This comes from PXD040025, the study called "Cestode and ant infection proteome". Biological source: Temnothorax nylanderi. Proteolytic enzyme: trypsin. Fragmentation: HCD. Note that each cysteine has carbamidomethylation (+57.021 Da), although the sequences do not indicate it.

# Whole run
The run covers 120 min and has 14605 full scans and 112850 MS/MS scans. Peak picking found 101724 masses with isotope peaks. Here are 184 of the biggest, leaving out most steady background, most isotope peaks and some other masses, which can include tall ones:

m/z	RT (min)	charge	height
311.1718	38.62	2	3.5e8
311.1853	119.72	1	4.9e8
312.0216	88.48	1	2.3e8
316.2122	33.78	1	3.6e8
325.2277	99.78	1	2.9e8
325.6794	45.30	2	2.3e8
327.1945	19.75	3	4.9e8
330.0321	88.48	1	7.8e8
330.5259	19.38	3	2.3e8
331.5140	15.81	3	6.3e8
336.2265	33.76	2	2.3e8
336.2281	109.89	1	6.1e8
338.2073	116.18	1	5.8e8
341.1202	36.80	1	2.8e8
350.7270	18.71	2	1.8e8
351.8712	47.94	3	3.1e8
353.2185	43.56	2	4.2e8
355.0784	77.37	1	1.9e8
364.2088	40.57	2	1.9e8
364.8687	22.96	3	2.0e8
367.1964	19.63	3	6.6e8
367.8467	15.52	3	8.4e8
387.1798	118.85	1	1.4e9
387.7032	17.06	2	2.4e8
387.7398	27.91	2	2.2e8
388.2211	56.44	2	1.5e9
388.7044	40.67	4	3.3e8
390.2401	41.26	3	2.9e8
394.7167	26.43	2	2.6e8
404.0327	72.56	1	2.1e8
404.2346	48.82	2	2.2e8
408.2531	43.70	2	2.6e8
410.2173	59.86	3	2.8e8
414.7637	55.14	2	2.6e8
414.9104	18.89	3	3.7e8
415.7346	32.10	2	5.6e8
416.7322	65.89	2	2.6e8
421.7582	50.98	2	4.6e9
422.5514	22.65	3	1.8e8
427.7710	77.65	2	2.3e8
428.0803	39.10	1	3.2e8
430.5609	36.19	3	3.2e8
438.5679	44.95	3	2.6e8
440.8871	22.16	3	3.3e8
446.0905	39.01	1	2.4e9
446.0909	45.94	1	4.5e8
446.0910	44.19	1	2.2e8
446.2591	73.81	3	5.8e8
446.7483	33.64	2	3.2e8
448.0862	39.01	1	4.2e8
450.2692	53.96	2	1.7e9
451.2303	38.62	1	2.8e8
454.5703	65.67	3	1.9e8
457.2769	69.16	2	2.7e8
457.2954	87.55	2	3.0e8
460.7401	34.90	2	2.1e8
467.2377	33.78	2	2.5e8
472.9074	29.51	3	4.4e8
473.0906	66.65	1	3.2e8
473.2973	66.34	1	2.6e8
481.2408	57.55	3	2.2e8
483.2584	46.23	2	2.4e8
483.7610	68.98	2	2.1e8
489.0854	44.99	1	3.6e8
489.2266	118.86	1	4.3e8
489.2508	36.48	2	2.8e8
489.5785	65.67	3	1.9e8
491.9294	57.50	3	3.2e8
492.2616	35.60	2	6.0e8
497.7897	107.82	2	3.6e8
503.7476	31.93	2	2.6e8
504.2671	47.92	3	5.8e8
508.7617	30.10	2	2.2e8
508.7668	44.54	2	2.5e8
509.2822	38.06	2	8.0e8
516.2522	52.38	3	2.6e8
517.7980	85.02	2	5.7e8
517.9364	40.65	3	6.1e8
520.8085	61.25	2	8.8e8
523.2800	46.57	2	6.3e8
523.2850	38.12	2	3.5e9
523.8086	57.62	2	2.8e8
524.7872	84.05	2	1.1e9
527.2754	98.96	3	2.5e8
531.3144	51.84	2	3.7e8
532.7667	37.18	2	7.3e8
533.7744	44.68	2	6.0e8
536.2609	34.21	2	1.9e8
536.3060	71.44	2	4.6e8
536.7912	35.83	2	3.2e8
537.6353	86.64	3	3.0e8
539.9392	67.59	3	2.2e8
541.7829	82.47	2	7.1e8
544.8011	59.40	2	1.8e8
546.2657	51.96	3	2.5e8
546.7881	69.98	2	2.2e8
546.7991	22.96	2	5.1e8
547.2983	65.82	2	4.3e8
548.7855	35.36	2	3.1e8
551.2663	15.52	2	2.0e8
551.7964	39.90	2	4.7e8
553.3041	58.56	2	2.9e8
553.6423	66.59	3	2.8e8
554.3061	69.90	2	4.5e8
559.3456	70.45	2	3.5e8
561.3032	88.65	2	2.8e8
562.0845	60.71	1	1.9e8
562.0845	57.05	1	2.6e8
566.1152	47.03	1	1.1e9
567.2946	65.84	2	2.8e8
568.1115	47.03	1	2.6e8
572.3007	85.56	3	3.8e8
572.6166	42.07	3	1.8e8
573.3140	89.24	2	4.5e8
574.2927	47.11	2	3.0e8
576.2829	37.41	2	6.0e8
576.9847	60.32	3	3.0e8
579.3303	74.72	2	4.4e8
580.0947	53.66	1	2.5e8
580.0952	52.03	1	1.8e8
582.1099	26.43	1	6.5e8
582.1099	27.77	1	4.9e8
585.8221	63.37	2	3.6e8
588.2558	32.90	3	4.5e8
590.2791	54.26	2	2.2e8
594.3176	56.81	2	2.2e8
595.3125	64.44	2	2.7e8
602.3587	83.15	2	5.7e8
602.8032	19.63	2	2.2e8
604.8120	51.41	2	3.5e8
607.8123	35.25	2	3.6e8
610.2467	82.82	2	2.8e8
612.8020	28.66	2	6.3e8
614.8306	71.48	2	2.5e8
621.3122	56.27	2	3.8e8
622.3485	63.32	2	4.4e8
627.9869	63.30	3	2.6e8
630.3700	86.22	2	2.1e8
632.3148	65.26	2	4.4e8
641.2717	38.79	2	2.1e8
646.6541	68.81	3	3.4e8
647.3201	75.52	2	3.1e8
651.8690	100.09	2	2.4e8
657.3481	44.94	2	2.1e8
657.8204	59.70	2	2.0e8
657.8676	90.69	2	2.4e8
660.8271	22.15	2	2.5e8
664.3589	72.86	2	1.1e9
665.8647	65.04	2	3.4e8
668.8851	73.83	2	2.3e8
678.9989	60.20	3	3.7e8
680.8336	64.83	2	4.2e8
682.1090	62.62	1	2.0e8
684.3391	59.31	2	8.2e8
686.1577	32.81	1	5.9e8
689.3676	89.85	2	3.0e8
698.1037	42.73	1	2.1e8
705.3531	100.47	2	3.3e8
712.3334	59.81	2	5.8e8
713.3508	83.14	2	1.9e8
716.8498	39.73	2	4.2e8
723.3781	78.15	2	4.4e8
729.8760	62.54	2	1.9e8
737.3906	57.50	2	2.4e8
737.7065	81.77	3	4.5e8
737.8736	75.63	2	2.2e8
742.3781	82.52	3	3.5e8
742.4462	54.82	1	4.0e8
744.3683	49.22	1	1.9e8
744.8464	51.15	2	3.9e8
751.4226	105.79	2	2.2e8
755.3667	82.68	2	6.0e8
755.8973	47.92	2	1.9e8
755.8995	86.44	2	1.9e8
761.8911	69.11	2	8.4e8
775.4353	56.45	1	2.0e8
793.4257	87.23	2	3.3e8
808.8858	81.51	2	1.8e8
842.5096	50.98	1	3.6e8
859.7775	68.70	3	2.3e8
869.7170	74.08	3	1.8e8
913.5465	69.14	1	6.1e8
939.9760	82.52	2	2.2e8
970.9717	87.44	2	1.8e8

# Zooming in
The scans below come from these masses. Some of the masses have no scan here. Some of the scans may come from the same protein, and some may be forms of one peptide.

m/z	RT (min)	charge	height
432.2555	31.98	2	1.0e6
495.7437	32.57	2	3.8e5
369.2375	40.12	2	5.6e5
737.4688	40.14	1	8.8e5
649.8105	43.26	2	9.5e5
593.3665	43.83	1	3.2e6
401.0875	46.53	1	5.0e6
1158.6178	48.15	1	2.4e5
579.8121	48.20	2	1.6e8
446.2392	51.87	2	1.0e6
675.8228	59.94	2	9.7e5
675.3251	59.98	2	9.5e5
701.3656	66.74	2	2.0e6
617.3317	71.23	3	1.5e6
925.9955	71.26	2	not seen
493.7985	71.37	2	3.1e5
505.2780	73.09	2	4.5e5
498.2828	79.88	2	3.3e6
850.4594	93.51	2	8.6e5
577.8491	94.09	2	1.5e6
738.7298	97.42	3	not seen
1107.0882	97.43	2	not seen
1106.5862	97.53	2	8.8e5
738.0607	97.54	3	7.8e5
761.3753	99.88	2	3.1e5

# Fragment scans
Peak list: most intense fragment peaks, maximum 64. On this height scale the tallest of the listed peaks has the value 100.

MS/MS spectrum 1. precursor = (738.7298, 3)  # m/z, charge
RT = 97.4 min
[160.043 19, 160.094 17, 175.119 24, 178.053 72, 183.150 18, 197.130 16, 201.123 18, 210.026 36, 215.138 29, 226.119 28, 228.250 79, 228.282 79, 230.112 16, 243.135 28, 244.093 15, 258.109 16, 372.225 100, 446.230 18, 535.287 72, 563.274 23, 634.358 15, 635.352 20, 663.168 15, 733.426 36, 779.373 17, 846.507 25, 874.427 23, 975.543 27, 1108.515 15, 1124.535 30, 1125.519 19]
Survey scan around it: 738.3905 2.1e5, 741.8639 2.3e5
Best candidate: VGGNTPNNLQEIELVVYPQK isolated at M+2
Chance of being right: 85%
From: chymotrypsin (DBV15_05710, A0A4S2JBW4, Temnothorax longispinosus)
Peaks accounted for:
ion	m/z
y3	372.225
y4	535.287
y5	634.358
y6	733.426
y7	846.507
b11	1124.535

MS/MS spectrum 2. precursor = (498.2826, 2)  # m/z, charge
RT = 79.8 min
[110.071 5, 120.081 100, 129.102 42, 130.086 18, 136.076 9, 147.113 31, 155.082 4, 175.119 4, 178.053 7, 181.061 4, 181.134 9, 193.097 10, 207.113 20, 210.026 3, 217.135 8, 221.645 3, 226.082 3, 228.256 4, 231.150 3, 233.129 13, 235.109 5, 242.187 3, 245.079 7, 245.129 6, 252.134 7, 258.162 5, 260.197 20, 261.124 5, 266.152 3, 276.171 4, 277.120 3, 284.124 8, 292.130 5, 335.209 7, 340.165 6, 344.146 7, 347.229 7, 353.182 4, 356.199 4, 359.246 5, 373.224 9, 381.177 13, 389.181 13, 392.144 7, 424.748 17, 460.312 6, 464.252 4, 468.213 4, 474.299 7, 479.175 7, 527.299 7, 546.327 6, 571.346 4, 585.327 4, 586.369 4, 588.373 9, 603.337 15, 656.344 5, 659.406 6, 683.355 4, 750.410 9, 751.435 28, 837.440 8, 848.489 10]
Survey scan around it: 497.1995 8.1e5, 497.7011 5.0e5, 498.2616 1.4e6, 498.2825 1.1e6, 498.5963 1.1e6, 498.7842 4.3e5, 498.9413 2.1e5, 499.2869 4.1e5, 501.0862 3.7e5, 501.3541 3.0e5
Best candidate: FPYQISLK
Chance of being right: 99%
From: a variant or close relative of chymotrypsin (DBV15_05710, A0A4S2JBW4, Temnothorax longispinosus)
Peaks accounted for:
ion	m/z
y1	147.113
y2	260.197
y3	347.229
y4	460.312
y5	588.373
y6	751.435
y7	848.489
y7++	424.748
b2	245.129
y1-H2O	129.102
y1-NH3	130.086
y2-H2O	242.187
y5-NH3	571.346
a2	217.135
internal-PY-CO	233.129
internal-PY	261.124
internal-YQ	292.130
internal-PYQ	389.181
immonium F	120.081
immonium Y	136.076
Further peaks fit a co-eluting peptide: KFPPGESFEDVLK, charge 3, m/z 498.26; its peaks: b2 276.171, b3 373.224, b5 527.299, y5 603.337, b6 656.344, y7 837.440

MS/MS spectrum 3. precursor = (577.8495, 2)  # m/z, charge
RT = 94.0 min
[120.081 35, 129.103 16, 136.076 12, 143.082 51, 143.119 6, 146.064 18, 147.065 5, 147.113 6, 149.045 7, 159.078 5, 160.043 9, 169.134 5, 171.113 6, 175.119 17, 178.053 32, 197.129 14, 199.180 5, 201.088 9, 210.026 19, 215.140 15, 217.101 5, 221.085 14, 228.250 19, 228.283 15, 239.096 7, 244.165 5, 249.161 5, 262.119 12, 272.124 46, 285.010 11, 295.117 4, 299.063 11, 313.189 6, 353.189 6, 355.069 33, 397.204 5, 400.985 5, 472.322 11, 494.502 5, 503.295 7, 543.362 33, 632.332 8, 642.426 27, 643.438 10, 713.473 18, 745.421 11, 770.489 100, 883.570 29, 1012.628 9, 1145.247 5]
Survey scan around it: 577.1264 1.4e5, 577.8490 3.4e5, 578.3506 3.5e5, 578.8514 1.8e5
Best candidate: AAELGAVAALIR
Chance of being right: 99%
From: Carboxypeptidase Q (LOC112467918, A0A6J1RIK7, Temnothorax curvispinosus)
Peaks accounted for:
ion	m/z
y1	175.119
y4	472.322
y5	543.362
y6	642.426
y7	713.473
y8	770.489
y9	883.570
y10	1012.628
b2	143.082
b3	272.124
internal-LG-CO	143.119
internal-LG	171.113
internal-AE	201.088
internal-AVAA	313.189

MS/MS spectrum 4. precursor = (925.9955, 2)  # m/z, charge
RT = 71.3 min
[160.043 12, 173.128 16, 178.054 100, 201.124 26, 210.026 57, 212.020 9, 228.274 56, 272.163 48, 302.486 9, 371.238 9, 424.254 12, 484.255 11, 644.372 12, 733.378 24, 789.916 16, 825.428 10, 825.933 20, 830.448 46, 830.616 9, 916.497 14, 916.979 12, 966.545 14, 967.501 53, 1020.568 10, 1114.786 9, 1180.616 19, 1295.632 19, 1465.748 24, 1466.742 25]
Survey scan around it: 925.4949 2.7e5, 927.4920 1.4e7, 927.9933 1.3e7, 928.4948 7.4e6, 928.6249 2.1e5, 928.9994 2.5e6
Best candidate: SIALGLDNVHGETATVPR isolated at M+1
Chance of being right: 99%
From: Carboxypeptidase Q (LOC112467918, A0A6J1RIK7, Temnothorax curvispinosus)
Peaks accounted for:
ion	m/z
y3	371.238
y6	644.372
y8	830.448
y9	967.501
y9++	484.255
y11	1180.616
y12	1295.632
y14	1465.748
y14++	733.378
y16++	825.428
b2	201.124
b3	272.163
b10	1020.568
b16++	789.916
b5-H2O	424.254
a2	173.128
parent-H2O++	916.497
parent-NH3++	916.979
y16++ 13C	825.933
y14 13C	1466.742

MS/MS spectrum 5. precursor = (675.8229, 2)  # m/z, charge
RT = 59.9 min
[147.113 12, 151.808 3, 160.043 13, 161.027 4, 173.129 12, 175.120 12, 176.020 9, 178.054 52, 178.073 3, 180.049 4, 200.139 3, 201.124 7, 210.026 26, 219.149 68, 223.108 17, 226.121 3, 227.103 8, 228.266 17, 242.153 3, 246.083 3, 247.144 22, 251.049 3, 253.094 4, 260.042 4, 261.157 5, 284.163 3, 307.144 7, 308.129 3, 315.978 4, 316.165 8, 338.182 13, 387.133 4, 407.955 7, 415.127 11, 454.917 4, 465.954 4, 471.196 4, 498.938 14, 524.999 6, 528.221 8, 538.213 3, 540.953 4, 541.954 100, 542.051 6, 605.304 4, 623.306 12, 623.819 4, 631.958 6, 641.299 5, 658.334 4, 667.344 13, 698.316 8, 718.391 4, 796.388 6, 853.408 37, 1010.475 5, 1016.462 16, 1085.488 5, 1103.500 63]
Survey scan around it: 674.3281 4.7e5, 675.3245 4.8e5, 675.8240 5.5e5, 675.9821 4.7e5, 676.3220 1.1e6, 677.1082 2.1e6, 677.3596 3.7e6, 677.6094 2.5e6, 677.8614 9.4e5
Best candidate: FVSYGETVEYR isolated at M+1
Chance of being right: 99%
From: Carboxypeptidase Q (LOC112467918, A0A6J1RIK7, Temnothorax curvispinosus)
Peaks accounted for:
ion	m/z
y1	175.120
y2	338.182
y5	667.344
y6	796.388
y7	853.408
y8	1016.462
y9	1103.500
b2	247.144
y9-H2O	1085.488
b3-H2O	316.165
a2	219.149

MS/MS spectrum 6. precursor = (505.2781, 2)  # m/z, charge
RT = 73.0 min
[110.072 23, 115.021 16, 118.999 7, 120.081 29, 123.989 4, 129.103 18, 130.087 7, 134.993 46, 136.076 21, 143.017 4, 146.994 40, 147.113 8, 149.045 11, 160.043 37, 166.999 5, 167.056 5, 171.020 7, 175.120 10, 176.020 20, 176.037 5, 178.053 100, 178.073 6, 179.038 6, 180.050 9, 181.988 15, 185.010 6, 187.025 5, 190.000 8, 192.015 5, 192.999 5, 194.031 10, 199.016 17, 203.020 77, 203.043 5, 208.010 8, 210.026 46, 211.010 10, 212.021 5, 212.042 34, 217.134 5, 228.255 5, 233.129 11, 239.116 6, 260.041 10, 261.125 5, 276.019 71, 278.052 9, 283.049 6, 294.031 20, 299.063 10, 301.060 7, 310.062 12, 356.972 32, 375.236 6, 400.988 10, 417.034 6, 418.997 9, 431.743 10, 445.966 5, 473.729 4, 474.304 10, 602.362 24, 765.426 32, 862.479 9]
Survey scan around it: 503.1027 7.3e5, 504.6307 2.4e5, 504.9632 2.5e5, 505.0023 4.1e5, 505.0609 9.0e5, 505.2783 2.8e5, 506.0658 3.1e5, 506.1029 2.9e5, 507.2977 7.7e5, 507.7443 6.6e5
Best candidate: FPYQVSLR
Chance of being right: 99%
From: chymotrypsin (DBV15_05710, A0A4S2JBW4, Temnothorax longispinosus)
Peaks accounted for:
ion	m/z
y1	175.120
y3	375.236
y4	474.304
y5	602.362
y6	765.426
y7	862.479
y7++	431.743
a2	217.134
immonium F	120.081
immonium Y	136.076

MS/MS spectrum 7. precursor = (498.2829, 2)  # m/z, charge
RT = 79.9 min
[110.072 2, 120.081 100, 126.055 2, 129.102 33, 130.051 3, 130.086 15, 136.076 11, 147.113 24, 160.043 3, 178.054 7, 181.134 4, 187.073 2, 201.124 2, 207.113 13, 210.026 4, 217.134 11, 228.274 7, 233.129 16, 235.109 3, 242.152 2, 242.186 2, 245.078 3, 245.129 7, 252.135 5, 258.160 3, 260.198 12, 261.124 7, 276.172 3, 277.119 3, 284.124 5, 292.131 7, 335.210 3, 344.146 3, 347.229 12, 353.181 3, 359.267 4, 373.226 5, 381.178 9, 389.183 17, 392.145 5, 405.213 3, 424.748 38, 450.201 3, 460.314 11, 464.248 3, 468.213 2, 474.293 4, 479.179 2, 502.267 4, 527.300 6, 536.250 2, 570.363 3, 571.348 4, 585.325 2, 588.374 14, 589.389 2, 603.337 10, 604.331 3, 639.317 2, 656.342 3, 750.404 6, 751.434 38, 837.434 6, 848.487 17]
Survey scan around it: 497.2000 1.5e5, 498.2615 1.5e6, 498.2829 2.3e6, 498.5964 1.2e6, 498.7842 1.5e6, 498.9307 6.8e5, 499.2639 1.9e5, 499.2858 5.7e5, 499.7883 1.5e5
The same precursor as scan 2 and at about the same time. Recurring here: that scan's y1, y2, y3, y4, y5, y6, y7 and y7++.
Best candidate: FPYQISLK
Chance of being right: 99%
From: a variant or close relative of chymotrypsin (DBV15_05710, A0A4S2JBW4, Temnothorax longispinosus)
Peaks accounted for:
ion	m/z
y1	147.113
y2	260.198
y3	347.229
y4	460.314
y5	588.374
y6	751.434
y7	848.487
y7++	424.748
b2	245.129
b4	536.250
y1-H2O	129.102
y1-NH3	130.086
y2-H2O	242.186
y5-H2O	570.363
y5-NH3	571.348
a2	217.134
internal-IS	201.124
internal-PY-CO	233.129
internal-QI	242.152
internal-PY	261.124
internal-YQ	292.131
internal-PYQ	389.183
internal-YQI	405.213
internal-PYQI	502.267
immonium F	120.081
immonium Y	136.076
Further peaks fit a co-eluting peptide: KFPPGESFEDVLK, charge 3, m/z 498.26; its peaks: b2 276.172, y3 359.267, b3 373.226, y4 474.293, b5 527.300, y5 603.337, b6 656.342, y6 750.404, y7 837.434

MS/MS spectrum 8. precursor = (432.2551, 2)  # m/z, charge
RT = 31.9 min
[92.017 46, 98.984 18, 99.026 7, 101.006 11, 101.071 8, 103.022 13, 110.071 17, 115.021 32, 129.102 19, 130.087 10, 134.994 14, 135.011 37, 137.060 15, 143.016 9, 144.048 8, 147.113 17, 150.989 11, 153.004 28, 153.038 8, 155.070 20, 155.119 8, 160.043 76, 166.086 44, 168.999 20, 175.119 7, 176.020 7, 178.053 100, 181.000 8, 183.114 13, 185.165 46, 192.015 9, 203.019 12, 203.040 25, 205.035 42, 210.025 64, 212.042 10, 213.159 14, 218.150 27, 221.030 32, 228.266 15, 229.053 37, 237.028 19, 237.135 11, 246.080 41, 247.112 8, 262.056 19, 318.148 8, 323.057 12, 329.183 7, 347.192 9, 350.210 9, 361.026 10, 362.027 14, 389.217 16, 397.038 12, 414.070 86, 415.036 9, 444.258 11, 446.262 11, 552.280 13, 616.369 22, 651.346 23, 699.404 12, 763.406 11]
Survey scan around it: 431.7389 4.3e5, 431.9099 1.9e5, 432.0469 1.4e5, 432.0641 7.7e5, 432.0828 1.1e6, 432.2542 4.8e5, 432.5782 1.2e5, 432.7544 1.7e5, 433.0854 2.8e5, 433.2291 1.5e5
Best candidate: IVVYNQK
Chance of being right: 90%
From: Carboxypeptidase Q (LOC112467918, A0A6J1RIK7, Temnothorax curvispinosus)
Peaks accounted for:
ion	m/z
y1	147.113
y3	389.217
y4	552.280
y5	651.346
b2	213.159
y1-H2O	129.102
y1-NH3	130.087
a2	185.165
immonium Q	101.071
Further peaks fit a co-eluting peptide: VM[+15.9949]GIVEAK, charge 2, m/z 431.74; its peaks: y2 218.150, b2 247.112, y3 347.192, y4 446.262, y6 616.369, y7 763.406

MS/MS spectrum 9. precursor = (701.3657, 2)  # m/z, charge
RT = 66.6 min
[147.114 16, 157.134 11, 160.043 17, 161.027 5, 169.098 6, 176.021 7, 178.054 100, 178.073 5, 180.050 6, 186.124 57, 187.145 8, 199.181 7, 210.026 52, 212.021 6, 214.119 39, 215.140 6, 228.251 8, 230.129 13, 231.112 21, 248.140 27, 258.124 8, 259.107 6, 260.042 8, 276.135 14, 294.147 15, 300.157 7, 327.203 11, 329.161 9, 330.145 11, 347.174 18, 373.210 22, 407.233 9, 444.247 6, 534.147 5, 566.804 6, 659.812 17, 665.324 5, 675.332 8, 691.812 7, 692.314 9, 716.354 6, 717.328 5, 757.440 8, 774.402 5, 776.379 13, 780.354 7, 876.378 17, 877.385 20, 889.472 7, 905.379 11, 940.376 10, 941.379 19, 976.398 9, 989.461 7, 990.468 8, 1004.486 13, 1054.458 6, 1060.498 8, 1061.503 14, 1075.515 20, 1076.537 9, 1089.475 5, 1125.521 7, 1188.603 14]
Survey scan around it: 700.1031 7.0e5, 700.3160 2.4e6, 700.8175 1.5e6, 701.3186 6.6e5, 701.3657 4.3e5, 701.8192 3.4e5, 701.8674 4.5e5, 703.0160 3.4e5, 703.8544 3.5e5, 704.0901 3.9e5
Best candidate: NVIADITGSSAPEK
Chance of being right: 99%
From: Carboxypeptidase Q (LOC112467918, A0A6J1RIK7, Temnothorax curvispinosus)
Peaks accounted for:
ion	m/z
y1	147.114
y3	373.210
y4	444.247
y7	675.332
y8	776.379
y9	889.472
y10	1004.486
y11	1075.515
y12	1188.603
b2	214.119
b3	327.203
y7-H2O++	329.161
a2	186.124
internal-IAD	300.157

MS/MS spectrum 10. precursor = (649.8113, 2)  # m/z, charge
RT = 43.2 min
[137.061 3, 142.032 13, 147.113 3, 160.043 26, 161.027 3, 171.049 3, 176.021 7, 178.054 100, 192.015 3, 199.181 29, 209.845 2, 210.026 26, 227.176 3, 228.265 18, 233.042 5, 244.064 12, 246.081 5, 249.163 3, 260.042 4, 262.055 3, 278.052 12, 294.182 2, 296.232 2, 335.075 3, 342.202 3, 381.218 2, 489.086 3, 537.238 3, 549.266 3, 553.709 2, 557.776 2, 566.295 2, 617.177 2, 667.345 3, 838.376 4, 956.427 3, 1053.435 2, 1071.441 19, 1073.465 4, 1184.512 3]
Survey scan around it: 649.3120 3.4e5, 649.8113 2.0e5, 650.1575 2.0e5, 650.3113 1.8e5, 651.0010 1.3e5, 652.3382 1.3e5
Best candidate: IIDECTQGSFK isolated at M+1
Chance of being right: 99%
From: Carboxypeptidase Q (LOC112467918, A0A6J1RIK7, Temnothorax curvispinosus)
Peaks accounted for:
ion	m/z
y1	147.113
y2	294.182
y3	381.218
y5	566.295
y6	667.345
y8	956.427
y9	1071.441
y10	1184.512
b2	227.176
b3	342.202
y5-NH3	549.266
y9-H2O	1053.435
a2	199.181

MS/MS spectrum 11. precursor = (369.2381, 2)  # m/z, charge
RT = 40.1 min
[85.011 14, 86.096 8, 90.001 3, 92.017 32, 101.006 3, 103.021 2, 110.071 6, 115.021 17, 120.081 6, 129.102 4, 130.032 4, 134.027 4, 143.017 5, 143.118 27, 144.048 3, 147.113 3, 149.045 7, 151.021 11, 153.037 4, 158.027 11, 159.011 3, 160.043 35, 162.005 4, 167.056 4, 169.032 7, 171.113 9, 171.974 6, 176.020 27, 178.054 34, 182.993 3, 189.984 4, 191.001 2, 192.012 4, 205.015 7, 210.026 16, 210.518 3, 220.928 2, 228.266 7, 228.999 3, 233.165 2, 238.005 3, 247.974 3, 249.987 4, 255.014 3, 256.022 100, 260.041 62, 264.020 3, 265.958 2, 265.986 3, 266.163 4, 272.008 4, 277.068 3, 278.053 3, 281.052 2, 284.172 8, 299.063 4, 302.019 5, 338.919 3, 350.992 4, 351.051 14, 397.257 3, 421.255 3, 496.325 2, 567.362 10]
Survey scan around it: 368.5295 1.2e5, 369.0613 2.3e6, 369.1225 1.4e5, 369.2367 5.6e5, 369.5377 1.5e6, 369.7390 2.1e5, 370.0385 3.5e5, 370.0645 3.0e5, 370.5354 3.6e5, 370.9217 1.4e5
Best candidate: AVALVHK
Chance of being right: 90%
From: Serine/threonine-protein kinase ULK3 (LOC112459865, A0A6J1QH70, Temnothorax curvispinosus)
Peaks accounted for:
ion	m/z
y1	147.113
y2	284.172
y4	496.325
y5	567.362
b2	171.113
y1-H2O	129.102
y2-H2O	266.163
a2	143.118
immonium L/I	86.096
immonium H	110.071

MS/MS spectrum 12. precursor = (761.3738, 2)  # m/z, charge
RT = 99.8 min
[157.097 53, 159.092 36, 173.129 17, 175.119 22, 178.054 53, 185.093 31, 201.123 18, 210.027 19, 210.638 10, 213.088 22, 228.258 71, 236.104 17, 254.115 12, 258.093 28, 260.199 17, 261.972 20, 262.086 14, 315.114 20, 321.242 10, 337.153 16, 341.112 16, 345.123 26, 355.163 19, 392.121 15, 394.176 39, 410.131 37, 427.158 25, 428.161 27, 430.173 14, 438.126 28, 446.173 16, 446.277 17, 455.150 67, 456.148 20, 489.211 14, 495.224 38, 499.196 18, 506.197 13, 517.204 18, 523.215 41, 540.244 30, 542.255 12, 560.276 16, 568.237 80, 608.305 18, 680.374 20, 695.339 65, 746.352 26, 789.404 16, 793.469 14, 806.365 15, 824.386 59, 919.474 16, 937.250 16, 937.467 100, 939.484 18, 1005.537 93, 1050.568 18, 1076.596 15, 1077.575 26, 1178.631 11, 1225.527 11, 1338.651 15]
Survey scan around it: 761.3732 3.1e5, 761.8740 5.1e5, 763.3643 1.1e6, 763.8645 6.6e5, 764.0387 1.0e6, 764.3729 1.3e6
Best candidate: SPCTAPDISFWIK
Chance of being right: 99%
From: Carboxypeptidase Q (LOC112467918, A0A6J1RIK7, Temnothorax curvispinosus)
Peaks accounted for:
ion	m/z
y2	260.199
y3	446.277
y5	680.374
y6	793.469
y8	1005.537
y9	1076.596
b2	185.093
b3	345.123
b4	446.173
b5	517.204
b4-H2O	428.161
b5-H2O	499.196
a2	157.097
a5	489.211
internal-PDISF	560.276
internal-PDISFW	746.352
immonium W	159.092

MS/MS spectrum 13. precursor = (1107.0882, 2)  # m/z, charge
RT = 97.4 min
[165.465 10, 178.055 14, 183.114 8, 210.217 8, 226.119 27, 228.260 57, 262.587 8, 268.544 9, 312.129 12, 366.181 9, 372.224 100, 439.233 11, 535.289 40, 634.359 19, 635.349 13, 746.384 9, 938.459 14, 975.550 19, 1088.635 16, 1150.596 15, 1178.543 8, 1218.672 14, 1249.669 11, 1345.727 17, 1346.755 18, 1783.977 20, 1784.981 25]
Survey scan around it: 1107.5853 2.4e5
Best candidate: VGGNTPNNLQEIELVVYPQK isolated at M+1
Chance of being right: 90%
From: chymotrypsin (DBV15_05710, A0A4S2JBW4, Temnothorax longispinosus)
Peaks accounted for:
ion	m/z
y3	372.224
y4	535.289
y5	634.359
y8	975.550
y9	1088.635
y11	1345.727
y15	1783.977
internal-PQ	226.119
internal-PNNL	439.233
y15 13C	1784.981

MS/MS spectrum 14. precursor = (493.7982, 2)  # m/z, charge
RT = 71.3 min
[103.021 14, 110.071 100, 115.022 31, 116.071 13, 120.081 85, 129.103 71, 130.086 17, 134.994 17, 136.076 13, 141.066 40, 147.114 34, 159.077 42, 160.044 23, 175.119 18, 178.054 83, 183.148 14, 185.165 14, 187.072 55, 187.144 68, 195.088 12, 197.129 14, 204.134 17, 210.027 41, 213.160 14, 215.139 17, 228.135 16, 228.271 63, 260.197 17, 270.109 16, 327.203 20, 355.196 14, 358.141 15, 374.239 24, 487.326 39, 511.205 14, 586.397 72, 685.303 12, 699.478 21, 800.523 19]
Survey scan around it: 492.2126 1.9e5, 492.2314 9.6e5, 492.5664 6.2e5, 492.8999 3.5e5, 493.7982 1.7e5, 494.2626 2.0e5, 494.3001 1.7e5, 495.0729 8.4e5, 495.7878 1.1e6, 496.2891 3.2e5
Best candidate: GETIVINLK
Chance of being right: 99%
From: Carboxypeptidase Q (LOC112467918, A0A6J1RIK7, Temnothorax curvispinosus)
Peaks accounted for:
ion	m/z
y1	147.114
y2	260.197
y3	374.239
y4	487.326
y5	586.397
y6	699.478
y7	800.523
b2	187.072
y1-H2O	129.103
y1-NH3	130.086
b3-H2O	270.109
a2	159.077
internal-VIN	327.203

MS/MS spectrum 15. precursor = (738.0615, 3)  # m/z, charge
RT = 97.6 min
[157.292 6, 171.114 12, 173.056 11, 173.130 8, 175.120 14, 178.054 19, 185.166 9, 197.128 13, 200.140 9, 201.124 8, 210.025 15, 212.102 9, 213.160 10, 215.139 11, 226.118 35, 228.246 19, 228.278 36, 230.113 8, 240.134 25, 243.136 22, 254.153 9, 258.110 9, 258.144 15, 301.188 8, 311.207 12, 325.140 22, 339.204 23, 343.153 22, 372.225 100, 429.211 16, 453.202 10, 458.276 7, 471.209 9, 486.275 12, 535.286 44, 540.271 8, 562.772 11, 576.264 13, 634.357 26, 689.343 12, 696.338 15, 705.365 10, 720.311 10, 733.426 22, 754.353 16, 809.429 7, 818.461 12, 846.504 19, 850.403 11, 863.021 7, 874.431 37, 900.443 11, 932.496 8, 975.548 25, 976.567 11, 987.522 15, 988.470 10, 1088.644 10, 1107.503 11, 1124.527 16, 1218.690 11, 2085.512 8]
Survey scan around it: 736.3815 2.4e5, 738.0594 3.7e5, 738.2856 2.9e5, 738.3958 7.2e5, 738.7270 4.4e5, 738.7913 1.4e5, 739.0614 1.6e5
Best candidate: VGGNTPNNLQEIELVVYPQK
Chance of being right: 90%
From: chymotrypsin (DBV15_05710, A0A4S2JBW4, Temnothorax longispinosus)
Peaks accounted for:
ion	m/z
y3	372.225
y4	535.286
y5	634.357
y6	733.426
y7	846.504
y8	975.548
y9	1088.644
b5	429.211
b8	754.353
b11	1124.527
y2-NH3	258.144
b9-NH3	850.403
b11-NH3	1107.503

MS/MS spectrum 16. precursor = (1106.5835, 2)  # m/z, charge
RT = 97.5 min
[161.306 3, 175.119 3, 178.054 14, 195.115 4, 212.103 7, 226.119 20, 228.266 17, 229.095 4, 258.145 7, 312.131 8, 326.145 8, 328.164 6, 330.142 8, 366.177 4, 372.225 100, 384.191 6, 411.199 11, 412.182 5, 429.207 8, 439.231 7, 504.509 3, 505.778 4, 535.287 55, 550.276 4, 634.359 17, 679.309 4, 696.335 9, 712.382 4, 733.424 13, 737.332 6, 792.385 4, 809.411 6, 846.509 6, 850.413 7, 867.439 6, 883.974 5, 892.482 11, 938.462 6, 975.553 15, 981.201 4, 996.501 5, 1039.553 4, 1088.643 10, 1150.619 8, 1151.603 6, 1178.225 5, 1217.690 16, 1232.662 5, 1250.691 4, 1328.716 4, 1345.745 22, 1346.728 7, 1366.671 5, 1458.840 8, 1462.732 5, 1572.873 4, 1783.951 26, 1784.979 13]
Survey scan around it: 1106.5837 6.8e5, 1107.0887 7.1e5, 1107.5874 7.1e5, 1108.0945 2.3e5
The same neutral mass as scan 15, in a different charge state and at about the same time. The peaks in common include scan 15's b5, y3, y4, y5, y6, y7, y8 and y9.
Best candidate: VGGNTPNNLQEIELVVYPQK
Chance of being right: 99%
From: chymotrypsin (DBV15_05710, A0A4S2JBW4, Temnothorax longispinosus)
Peaks accounted for:
ion	m/z
y3	372.225
y4	535.287
y5	634.359
y6	733.424
y7	846.509
y8	975.553
y9	1088.643
y10	1217.690
y11	1345.745
y12	1458.840
y13	1572.873
y15	1783.951
y15++	892.482
b4	328.164
b5	429.207
b9	867.439
b13	1366.671
y2-NH3	258.145
y11-NH3	1328.716
y15-NH3++	883.974
b5-H2O	411.199
b5-NH3	412.182
b8-NH3	737.332
b9-NH3	850.413
b14-NH3	1462.732
internal-PN	212.103
internal-PQ	226.119
internal-NN	229.095
internal-GGNT	330.142
internal-PNNL	439.231
internal-PNNLQE	696.335

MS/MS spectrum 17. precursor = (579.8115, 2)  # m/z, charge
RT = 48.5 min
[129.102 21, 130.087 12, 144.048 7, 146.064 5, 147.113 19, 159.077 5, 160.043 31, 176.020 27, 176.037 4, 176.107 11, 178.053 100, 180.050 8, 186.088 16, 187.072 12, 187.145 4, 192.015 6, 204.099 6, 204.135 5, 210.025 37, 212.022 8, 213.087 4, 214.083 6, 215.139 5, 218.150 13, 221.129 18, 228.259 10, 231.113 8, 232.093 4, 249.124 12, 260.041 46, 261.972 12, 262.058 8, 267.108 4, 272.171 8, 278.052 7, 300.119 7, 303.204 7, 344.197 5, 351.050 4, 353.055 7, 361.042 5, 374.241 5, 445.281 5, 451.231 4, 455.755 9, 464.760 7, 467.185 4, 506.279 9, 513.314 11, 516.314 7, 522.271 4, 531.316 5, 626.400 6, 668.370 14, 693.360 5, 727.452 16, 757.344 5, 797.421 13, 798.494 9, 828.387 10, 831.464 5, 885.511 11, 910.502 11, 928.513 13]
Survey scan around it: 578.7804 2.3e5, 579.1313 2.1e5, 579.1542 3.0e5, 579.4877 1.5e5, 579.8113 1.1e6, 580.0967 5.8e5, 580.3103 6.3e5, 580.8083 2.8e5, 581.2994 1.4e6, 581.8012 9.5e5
Best candidate: GSESATLLQPR
Chance of being right: 90%
From: Carboxypeptidase Q (LOC112467918, A0A6J1RIK7, Temnothorax curvispinosus)
Peaks accounted for:
ion	m/z
y2	272.171
y4	513.314
y5	626.400
y6	727.452
y7	798.494
y8	885.511
Further peaks fit a co-eluting peptide: FTLEHEAIAK, charge 2, m/z 579.81; its peaks: y1 147.113, y2 218.150, b2 249.124, y5 531.316, y6 668.370, y7 797.421, b7 828.387, y8 910.502

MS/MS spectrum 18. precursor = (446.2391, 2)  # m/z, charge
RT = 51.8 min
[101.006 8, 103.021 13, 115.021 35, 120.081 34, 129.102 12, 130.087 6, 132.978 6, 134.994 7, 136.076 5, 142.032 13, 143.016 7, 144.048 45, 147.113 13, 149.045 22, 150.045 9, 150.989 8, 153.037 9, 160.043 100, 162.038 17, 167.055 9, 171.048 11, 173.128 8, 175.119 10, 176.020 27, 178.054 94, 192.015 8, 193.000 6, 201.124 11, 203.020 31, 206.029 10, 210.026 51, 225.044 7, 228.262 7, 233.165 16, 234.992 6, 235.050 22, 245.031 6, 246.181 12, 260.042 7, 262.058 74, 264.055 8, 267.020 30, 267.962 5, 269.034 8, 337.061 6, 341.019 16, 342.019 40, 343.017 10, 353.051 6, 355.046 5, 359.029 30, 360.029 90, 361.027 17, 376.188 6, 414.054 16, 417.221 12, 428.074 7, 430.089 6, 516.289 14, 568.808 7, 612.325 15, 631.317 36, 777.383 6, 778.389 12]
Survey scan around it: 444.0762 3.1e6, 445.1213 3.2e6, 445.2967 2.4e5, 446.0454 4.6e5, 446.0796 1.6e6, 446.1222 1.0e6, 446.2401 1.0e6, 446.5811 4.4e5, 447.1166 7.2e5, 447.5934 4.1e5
Best candidate: LFDVGGQR
Chance of being right: 85%
From: Guanine nucleotide-binding protein G(O) subunit alpha (LOC112463552, A0A6J1QTG0, Temnothorax curvispinosus)
Peaks accounted for:
ion	m/z
y1	175.119
y4	417.221
y5	516.289
y6	631.317
y7	778.389
b3	376.188
a2	233.165
immonium F	120.081

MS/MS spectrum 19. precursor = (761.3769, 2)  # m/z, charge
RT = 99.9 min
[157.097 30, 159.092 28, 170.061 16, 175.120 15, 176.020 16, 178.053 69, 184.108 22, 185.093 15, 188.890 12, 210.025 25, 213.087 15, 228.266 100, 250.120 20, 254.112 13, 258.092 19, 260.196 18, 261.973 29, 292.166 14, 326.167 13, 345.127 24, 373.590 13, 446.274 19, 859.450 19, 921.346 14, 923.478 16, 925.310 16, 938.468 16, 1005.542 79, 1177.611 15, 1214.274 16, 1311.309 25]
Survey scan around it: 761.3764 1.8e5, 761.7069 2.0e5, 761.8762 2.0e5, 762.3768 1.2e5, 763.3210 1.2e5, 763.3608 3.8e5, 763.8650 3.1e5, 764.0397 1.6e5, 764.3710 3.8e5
The same precursor as scan 12 and at about the same time. Recurring here: scan 12's b2, b3, y2, y3 and y8.
Best candidate: SPCTAPDISFWIK
Chance of being right: 90%
From: Carboxypeptidase Q (LOC112467918, A0A6J1RIK7, Temnothorax curvispinosus)
Peaks accounted for:
ion	m/z
y2	260.196
y3	446.274
y8	1005.542
y10	1177.611
b2	185.093
b3	345.127
a2	157.097
immonium W	159.092

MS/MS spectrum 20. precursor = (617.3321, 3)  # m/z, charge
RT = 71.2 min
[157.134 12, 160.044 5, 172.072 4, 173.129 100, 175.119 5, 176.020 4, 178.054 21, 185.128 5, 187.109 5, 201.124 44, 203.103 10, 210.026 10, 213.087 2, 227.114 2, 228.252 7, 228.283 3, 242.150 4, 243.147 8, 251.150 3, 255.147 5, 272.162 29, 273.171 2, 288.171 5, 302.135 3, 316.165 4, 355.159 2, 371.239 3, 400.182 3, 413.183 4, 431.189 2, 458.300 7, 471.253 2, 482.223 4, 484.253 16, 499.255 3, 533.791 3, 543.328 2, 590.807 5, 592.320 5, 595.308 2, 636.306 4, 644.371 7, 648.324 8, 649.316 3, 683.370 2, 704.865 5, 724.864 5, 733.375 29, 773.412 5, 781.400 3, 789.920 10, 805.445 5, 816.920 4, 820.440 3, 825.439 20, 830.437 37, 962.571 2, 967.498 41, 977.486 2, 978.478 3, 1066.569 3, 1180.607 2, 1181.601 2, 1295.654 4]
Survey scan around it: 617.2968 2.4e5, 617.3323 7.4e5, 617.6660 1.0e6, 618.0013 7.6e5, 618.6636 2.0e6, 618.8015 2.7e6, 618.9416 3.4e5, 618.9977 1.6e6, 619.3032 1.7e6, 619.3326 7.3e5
Best candidate: SIALGLDNVHGETATVPR
Chance of being right: 99%
From: Carboxypeptidase Q (LOC112467918, A0A6J1RIK7, Temnothorax curvispinosus)
Peaks accounted for:
ion	m/z
y1	175.119
y3	371.239
y5	543.328
y6	644.371
y7	773.412
y8	830.437
y9	967.498
y9++	484.253
y10	1066.569
y10++	533.791
y11	1180.607
y11++	590.807
y12	1295.654
y12++	648.324
y13++	704.865
y14++	733.375
y16++	825.439
b2	201.124
b3	272.162
b16++	789.920
y2-NH3	255.147
y14-NH3++	724.864
y16-NH3++	816.920
b12-NH3++	595.308
b16-NH3++	781.400
a2	173.129
internal-IA-CO	157.134
internal-IA	185.128
internal-ALG	242.150
internal-ETA	302.135
internal-GLDN	400.182
y11 13C	1181.601

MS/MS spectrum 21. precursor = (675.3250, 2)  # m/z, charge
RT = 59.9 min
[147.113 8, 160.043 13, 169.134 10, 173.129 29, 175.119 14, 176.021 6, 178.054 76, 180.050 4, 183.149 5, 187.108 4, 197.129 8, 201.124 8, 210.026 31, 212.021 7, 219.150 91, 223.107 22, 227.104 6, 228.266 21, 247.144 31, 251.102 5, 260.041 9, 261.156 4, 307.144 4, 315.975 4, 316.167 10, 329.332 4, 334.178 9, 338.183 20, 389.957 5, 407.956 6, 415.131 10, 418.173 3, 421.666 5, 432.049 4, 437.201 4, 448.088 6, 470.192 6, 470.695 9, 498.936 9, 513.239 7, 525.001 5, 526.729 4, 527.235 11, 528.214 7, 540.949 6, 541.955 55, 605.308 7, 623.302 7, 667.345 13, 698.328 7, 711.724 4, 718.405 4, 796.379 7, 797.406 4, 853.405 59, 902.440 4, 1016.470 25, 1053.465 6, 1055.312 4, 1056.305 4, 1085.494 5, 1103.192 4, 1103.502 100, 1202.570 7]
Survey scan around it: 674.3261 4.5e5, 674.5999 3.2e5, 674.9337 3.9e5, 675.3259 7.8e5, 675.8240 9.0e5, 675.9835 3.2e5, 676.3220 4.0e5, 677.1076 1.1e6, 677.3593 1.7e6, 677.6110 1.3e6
Best candidate: FVSYGETVEYR
Chance of being right: 99%
From: Carboxypeptidase Q (LOC112467918, A0A6J1RIK7, Temnothorax curvispinosus)
Peaks accounted for:
ion	m/z
y1	175.119
y2	338.183
y5	667.345
y6	796.379
y7	853.405
y8	1016.470
y9	1103.502
y10	1202.570
b2	247.144
b3	334.178
y9-H2O	1085.494
b3-H2O	316.167
a2	219.150
internal-TV-CO	173.129
internal-VS	187.108
internal-TV	201.124
internal-SY-CO	223.107
internal-SY	251.102

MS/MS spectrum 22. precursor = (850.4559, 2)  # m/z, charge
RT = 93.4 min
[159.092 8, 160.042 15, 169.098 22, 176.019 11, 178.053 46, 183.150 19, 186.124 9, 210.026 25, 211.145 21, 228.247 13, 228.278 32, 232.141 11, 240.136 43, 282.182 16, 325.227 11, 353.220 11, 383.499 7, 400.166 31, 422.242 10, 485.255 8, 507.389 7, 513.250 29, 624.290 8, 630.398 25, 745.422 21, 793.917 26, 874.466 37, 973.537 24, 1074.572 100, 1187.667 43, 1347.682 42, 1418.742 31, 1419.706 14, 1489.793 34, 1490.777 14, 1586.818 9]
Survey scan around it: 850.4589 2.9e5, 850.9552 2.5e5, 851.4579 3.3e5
Best candidate: IPAACITVEDATLLGR
Chance of being right: 99%
From: Carboxypeptidase Q (LOC112467918, A0A6J1RIK7, Temnothorax curvispinosus)
Peaks accounted for:
ion	m/z
y2	232.141
y6	630.398
y7	745.422
y8	874.466
y9	973.537
y10	1074.572
y11	1187.667
y12	1347.682
y13	1418.742
y14	1489.793
y15	1586.818
y15++	793.917
b2	211.145
b3	282.182
b4	353.220
b5	513.250
a2	183.150
a4	325.227
a5	485.255
internal-PA	169.098
internal-PAA	240.136
internal-PAAC	400.166

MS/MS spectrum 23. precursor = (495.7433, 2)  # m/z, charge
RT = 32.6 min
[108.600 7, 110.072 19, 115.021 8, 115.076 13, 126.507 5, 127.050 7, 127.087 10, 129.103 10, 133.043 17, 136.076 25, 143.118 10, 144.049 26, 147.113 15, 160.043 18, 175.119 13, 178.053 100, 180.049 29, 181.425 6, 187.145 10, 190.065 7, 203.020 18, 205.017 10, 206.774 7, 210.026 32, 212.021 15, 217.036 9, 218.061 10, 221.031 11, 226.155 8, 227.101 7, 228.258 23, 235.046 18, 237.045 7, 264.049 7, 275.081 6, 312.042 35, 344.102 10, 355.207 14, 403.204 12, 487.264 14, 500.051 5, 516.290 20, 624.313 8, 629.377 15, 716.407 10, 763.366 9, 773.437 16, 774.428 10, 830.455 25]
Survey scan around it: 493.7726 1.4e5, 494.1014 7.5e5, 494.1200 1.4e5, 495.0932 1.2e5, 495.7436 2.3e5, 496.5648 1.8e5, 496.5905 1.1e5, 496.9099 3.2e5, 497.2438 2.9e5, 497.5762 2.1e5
Best candidate: CGGSILNNR
Chance of being right: 99%
From: a variant or close relative of chymotrypsin (DBV15_05710, A0A4S2JBW4, Temnothorax longispinosus)
Peaks accounted for:
ion	m/z
y1	175.119
y3	403.204
y4	516.290
y5	629.377
y6	716.407
y7	773.437
y8	830.455
b2	218.061
b3	275.081
b4-H2O	344.102
a1	133.043
a2	190.065

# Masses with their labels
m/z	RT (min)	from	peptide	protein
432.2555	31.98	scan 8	IVVYNQK	Carboxypeptidase Q (A0A6J1RIK7)
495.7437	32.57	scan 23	CGGSILNNR	a variant or close relative of chymotrypsin (A0A4S2JBW4)
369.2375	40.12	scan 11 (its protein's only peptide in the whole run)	AVALVHK	Serine/threonine-protein kinase ULK3 (A0A6J1QH70) (rests on one peptide)
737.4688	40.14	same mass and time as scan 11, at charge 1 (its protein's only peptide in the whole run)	AVALVHK	Serine/threonine-protein kinase ULK3 (A0A6J1QH70) (rests on one peptide)
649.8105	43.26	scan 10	IIDECTQGSFK isolated at M+1	Carboxypeptidase Q (A0A6J1RIK7)
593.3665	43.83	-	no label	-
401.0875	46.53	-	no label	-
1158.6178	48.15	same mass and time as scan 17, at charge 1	GSESATLLQPR	Carboxypeptidase Q (A0A6J1RIK7)
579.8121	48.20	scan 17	GSESATLLQPR	Carboxypeptidase Q (A0A6J1RIK7)
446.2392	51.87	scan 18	LFDVGGQR	Guanine nucleotide-binding protein G(O) subunit alpha (A0A6J1QTG0)
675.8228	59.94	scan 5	FVSYGETVEYR isolated at M+1	Carboxypeptidase Q (A0A6J1RIK7)
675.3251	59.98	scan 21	FVSYGETVEYR	Carboxypeptidase Q (A0A6J1RIK7)
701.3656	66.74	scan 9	NVIADITGSSAPEK	Carboxypeptidase Q (A0A6J1RIK7)
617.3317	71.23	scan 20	SIALGLDNVHGETATVPR	Carboxypeptidase Q (A0A6J1RIK7)
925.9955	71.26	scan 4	SIALGLDNVHGETATVPR isolated at M+1	Carboxypeptidase Q (A0A6J1RIK7)
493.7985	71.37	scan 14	GETIVINLK	Carboxypeptidase Q (A0A6J1RIK7)
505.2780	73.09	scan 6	FPYQVSLR	chymotrypsin (A0A4S2JBW4)
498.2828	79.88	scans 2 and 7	FPYQISLK	a variant or close relative of chymotrypsin (A0A4S2JBW4)
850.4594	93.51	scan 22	IPAACITVEDATLLGR	Carboxypeptidase Q (A0A6J1RIK7)
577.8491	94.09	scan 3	AAELGAVAALIR	Carboxypeptidase Q (A0A6J1RIK7)
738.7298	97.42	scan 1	VGGNTPNNLQEIELVVYPQK isolated at M+2	chymotrypsin (A0A4S2JBW4)
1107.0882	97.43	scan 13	VGGNTPNNLQEIELVVYPQK isolated at M+1	chymotrypsin (A0A4S2JBW4)
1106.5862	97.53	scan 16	VGGNTPNNLQEIELVVYPQK	chymotrypsin (A0A4S2JBW4)
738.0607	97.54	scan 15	VGGNTPNNLQEIELVVYPQK	chymotrypsin (A0A4S2JBW4)
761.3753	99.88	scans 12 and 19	SPCTAPDISFWIK	Carboxypeptidase Q (A0A6J1RIK7)

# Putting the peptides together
- Scans 1, 2, 6, 7, 13, 15, 16 and 23: 4 peptides of chymotrypsin (DBV15_05710, A0A4S2JBW4, Temnothorax longispinosus) or of its close relatives.
- Scans 3, 4, 5, 8, 9, 10, 12, 14, 17, 19, 20, 21 and 22: 10 peptides of Carboxypeptidase Q (LOC112467918, A0A6J1RIK7, Temnothorax curvispinosus). These scans cover residues 49-59, 94-111, 115-125, 169-186, 193-204, 228-243, 248-256, 269-282 and 401-413 of its 478 residues.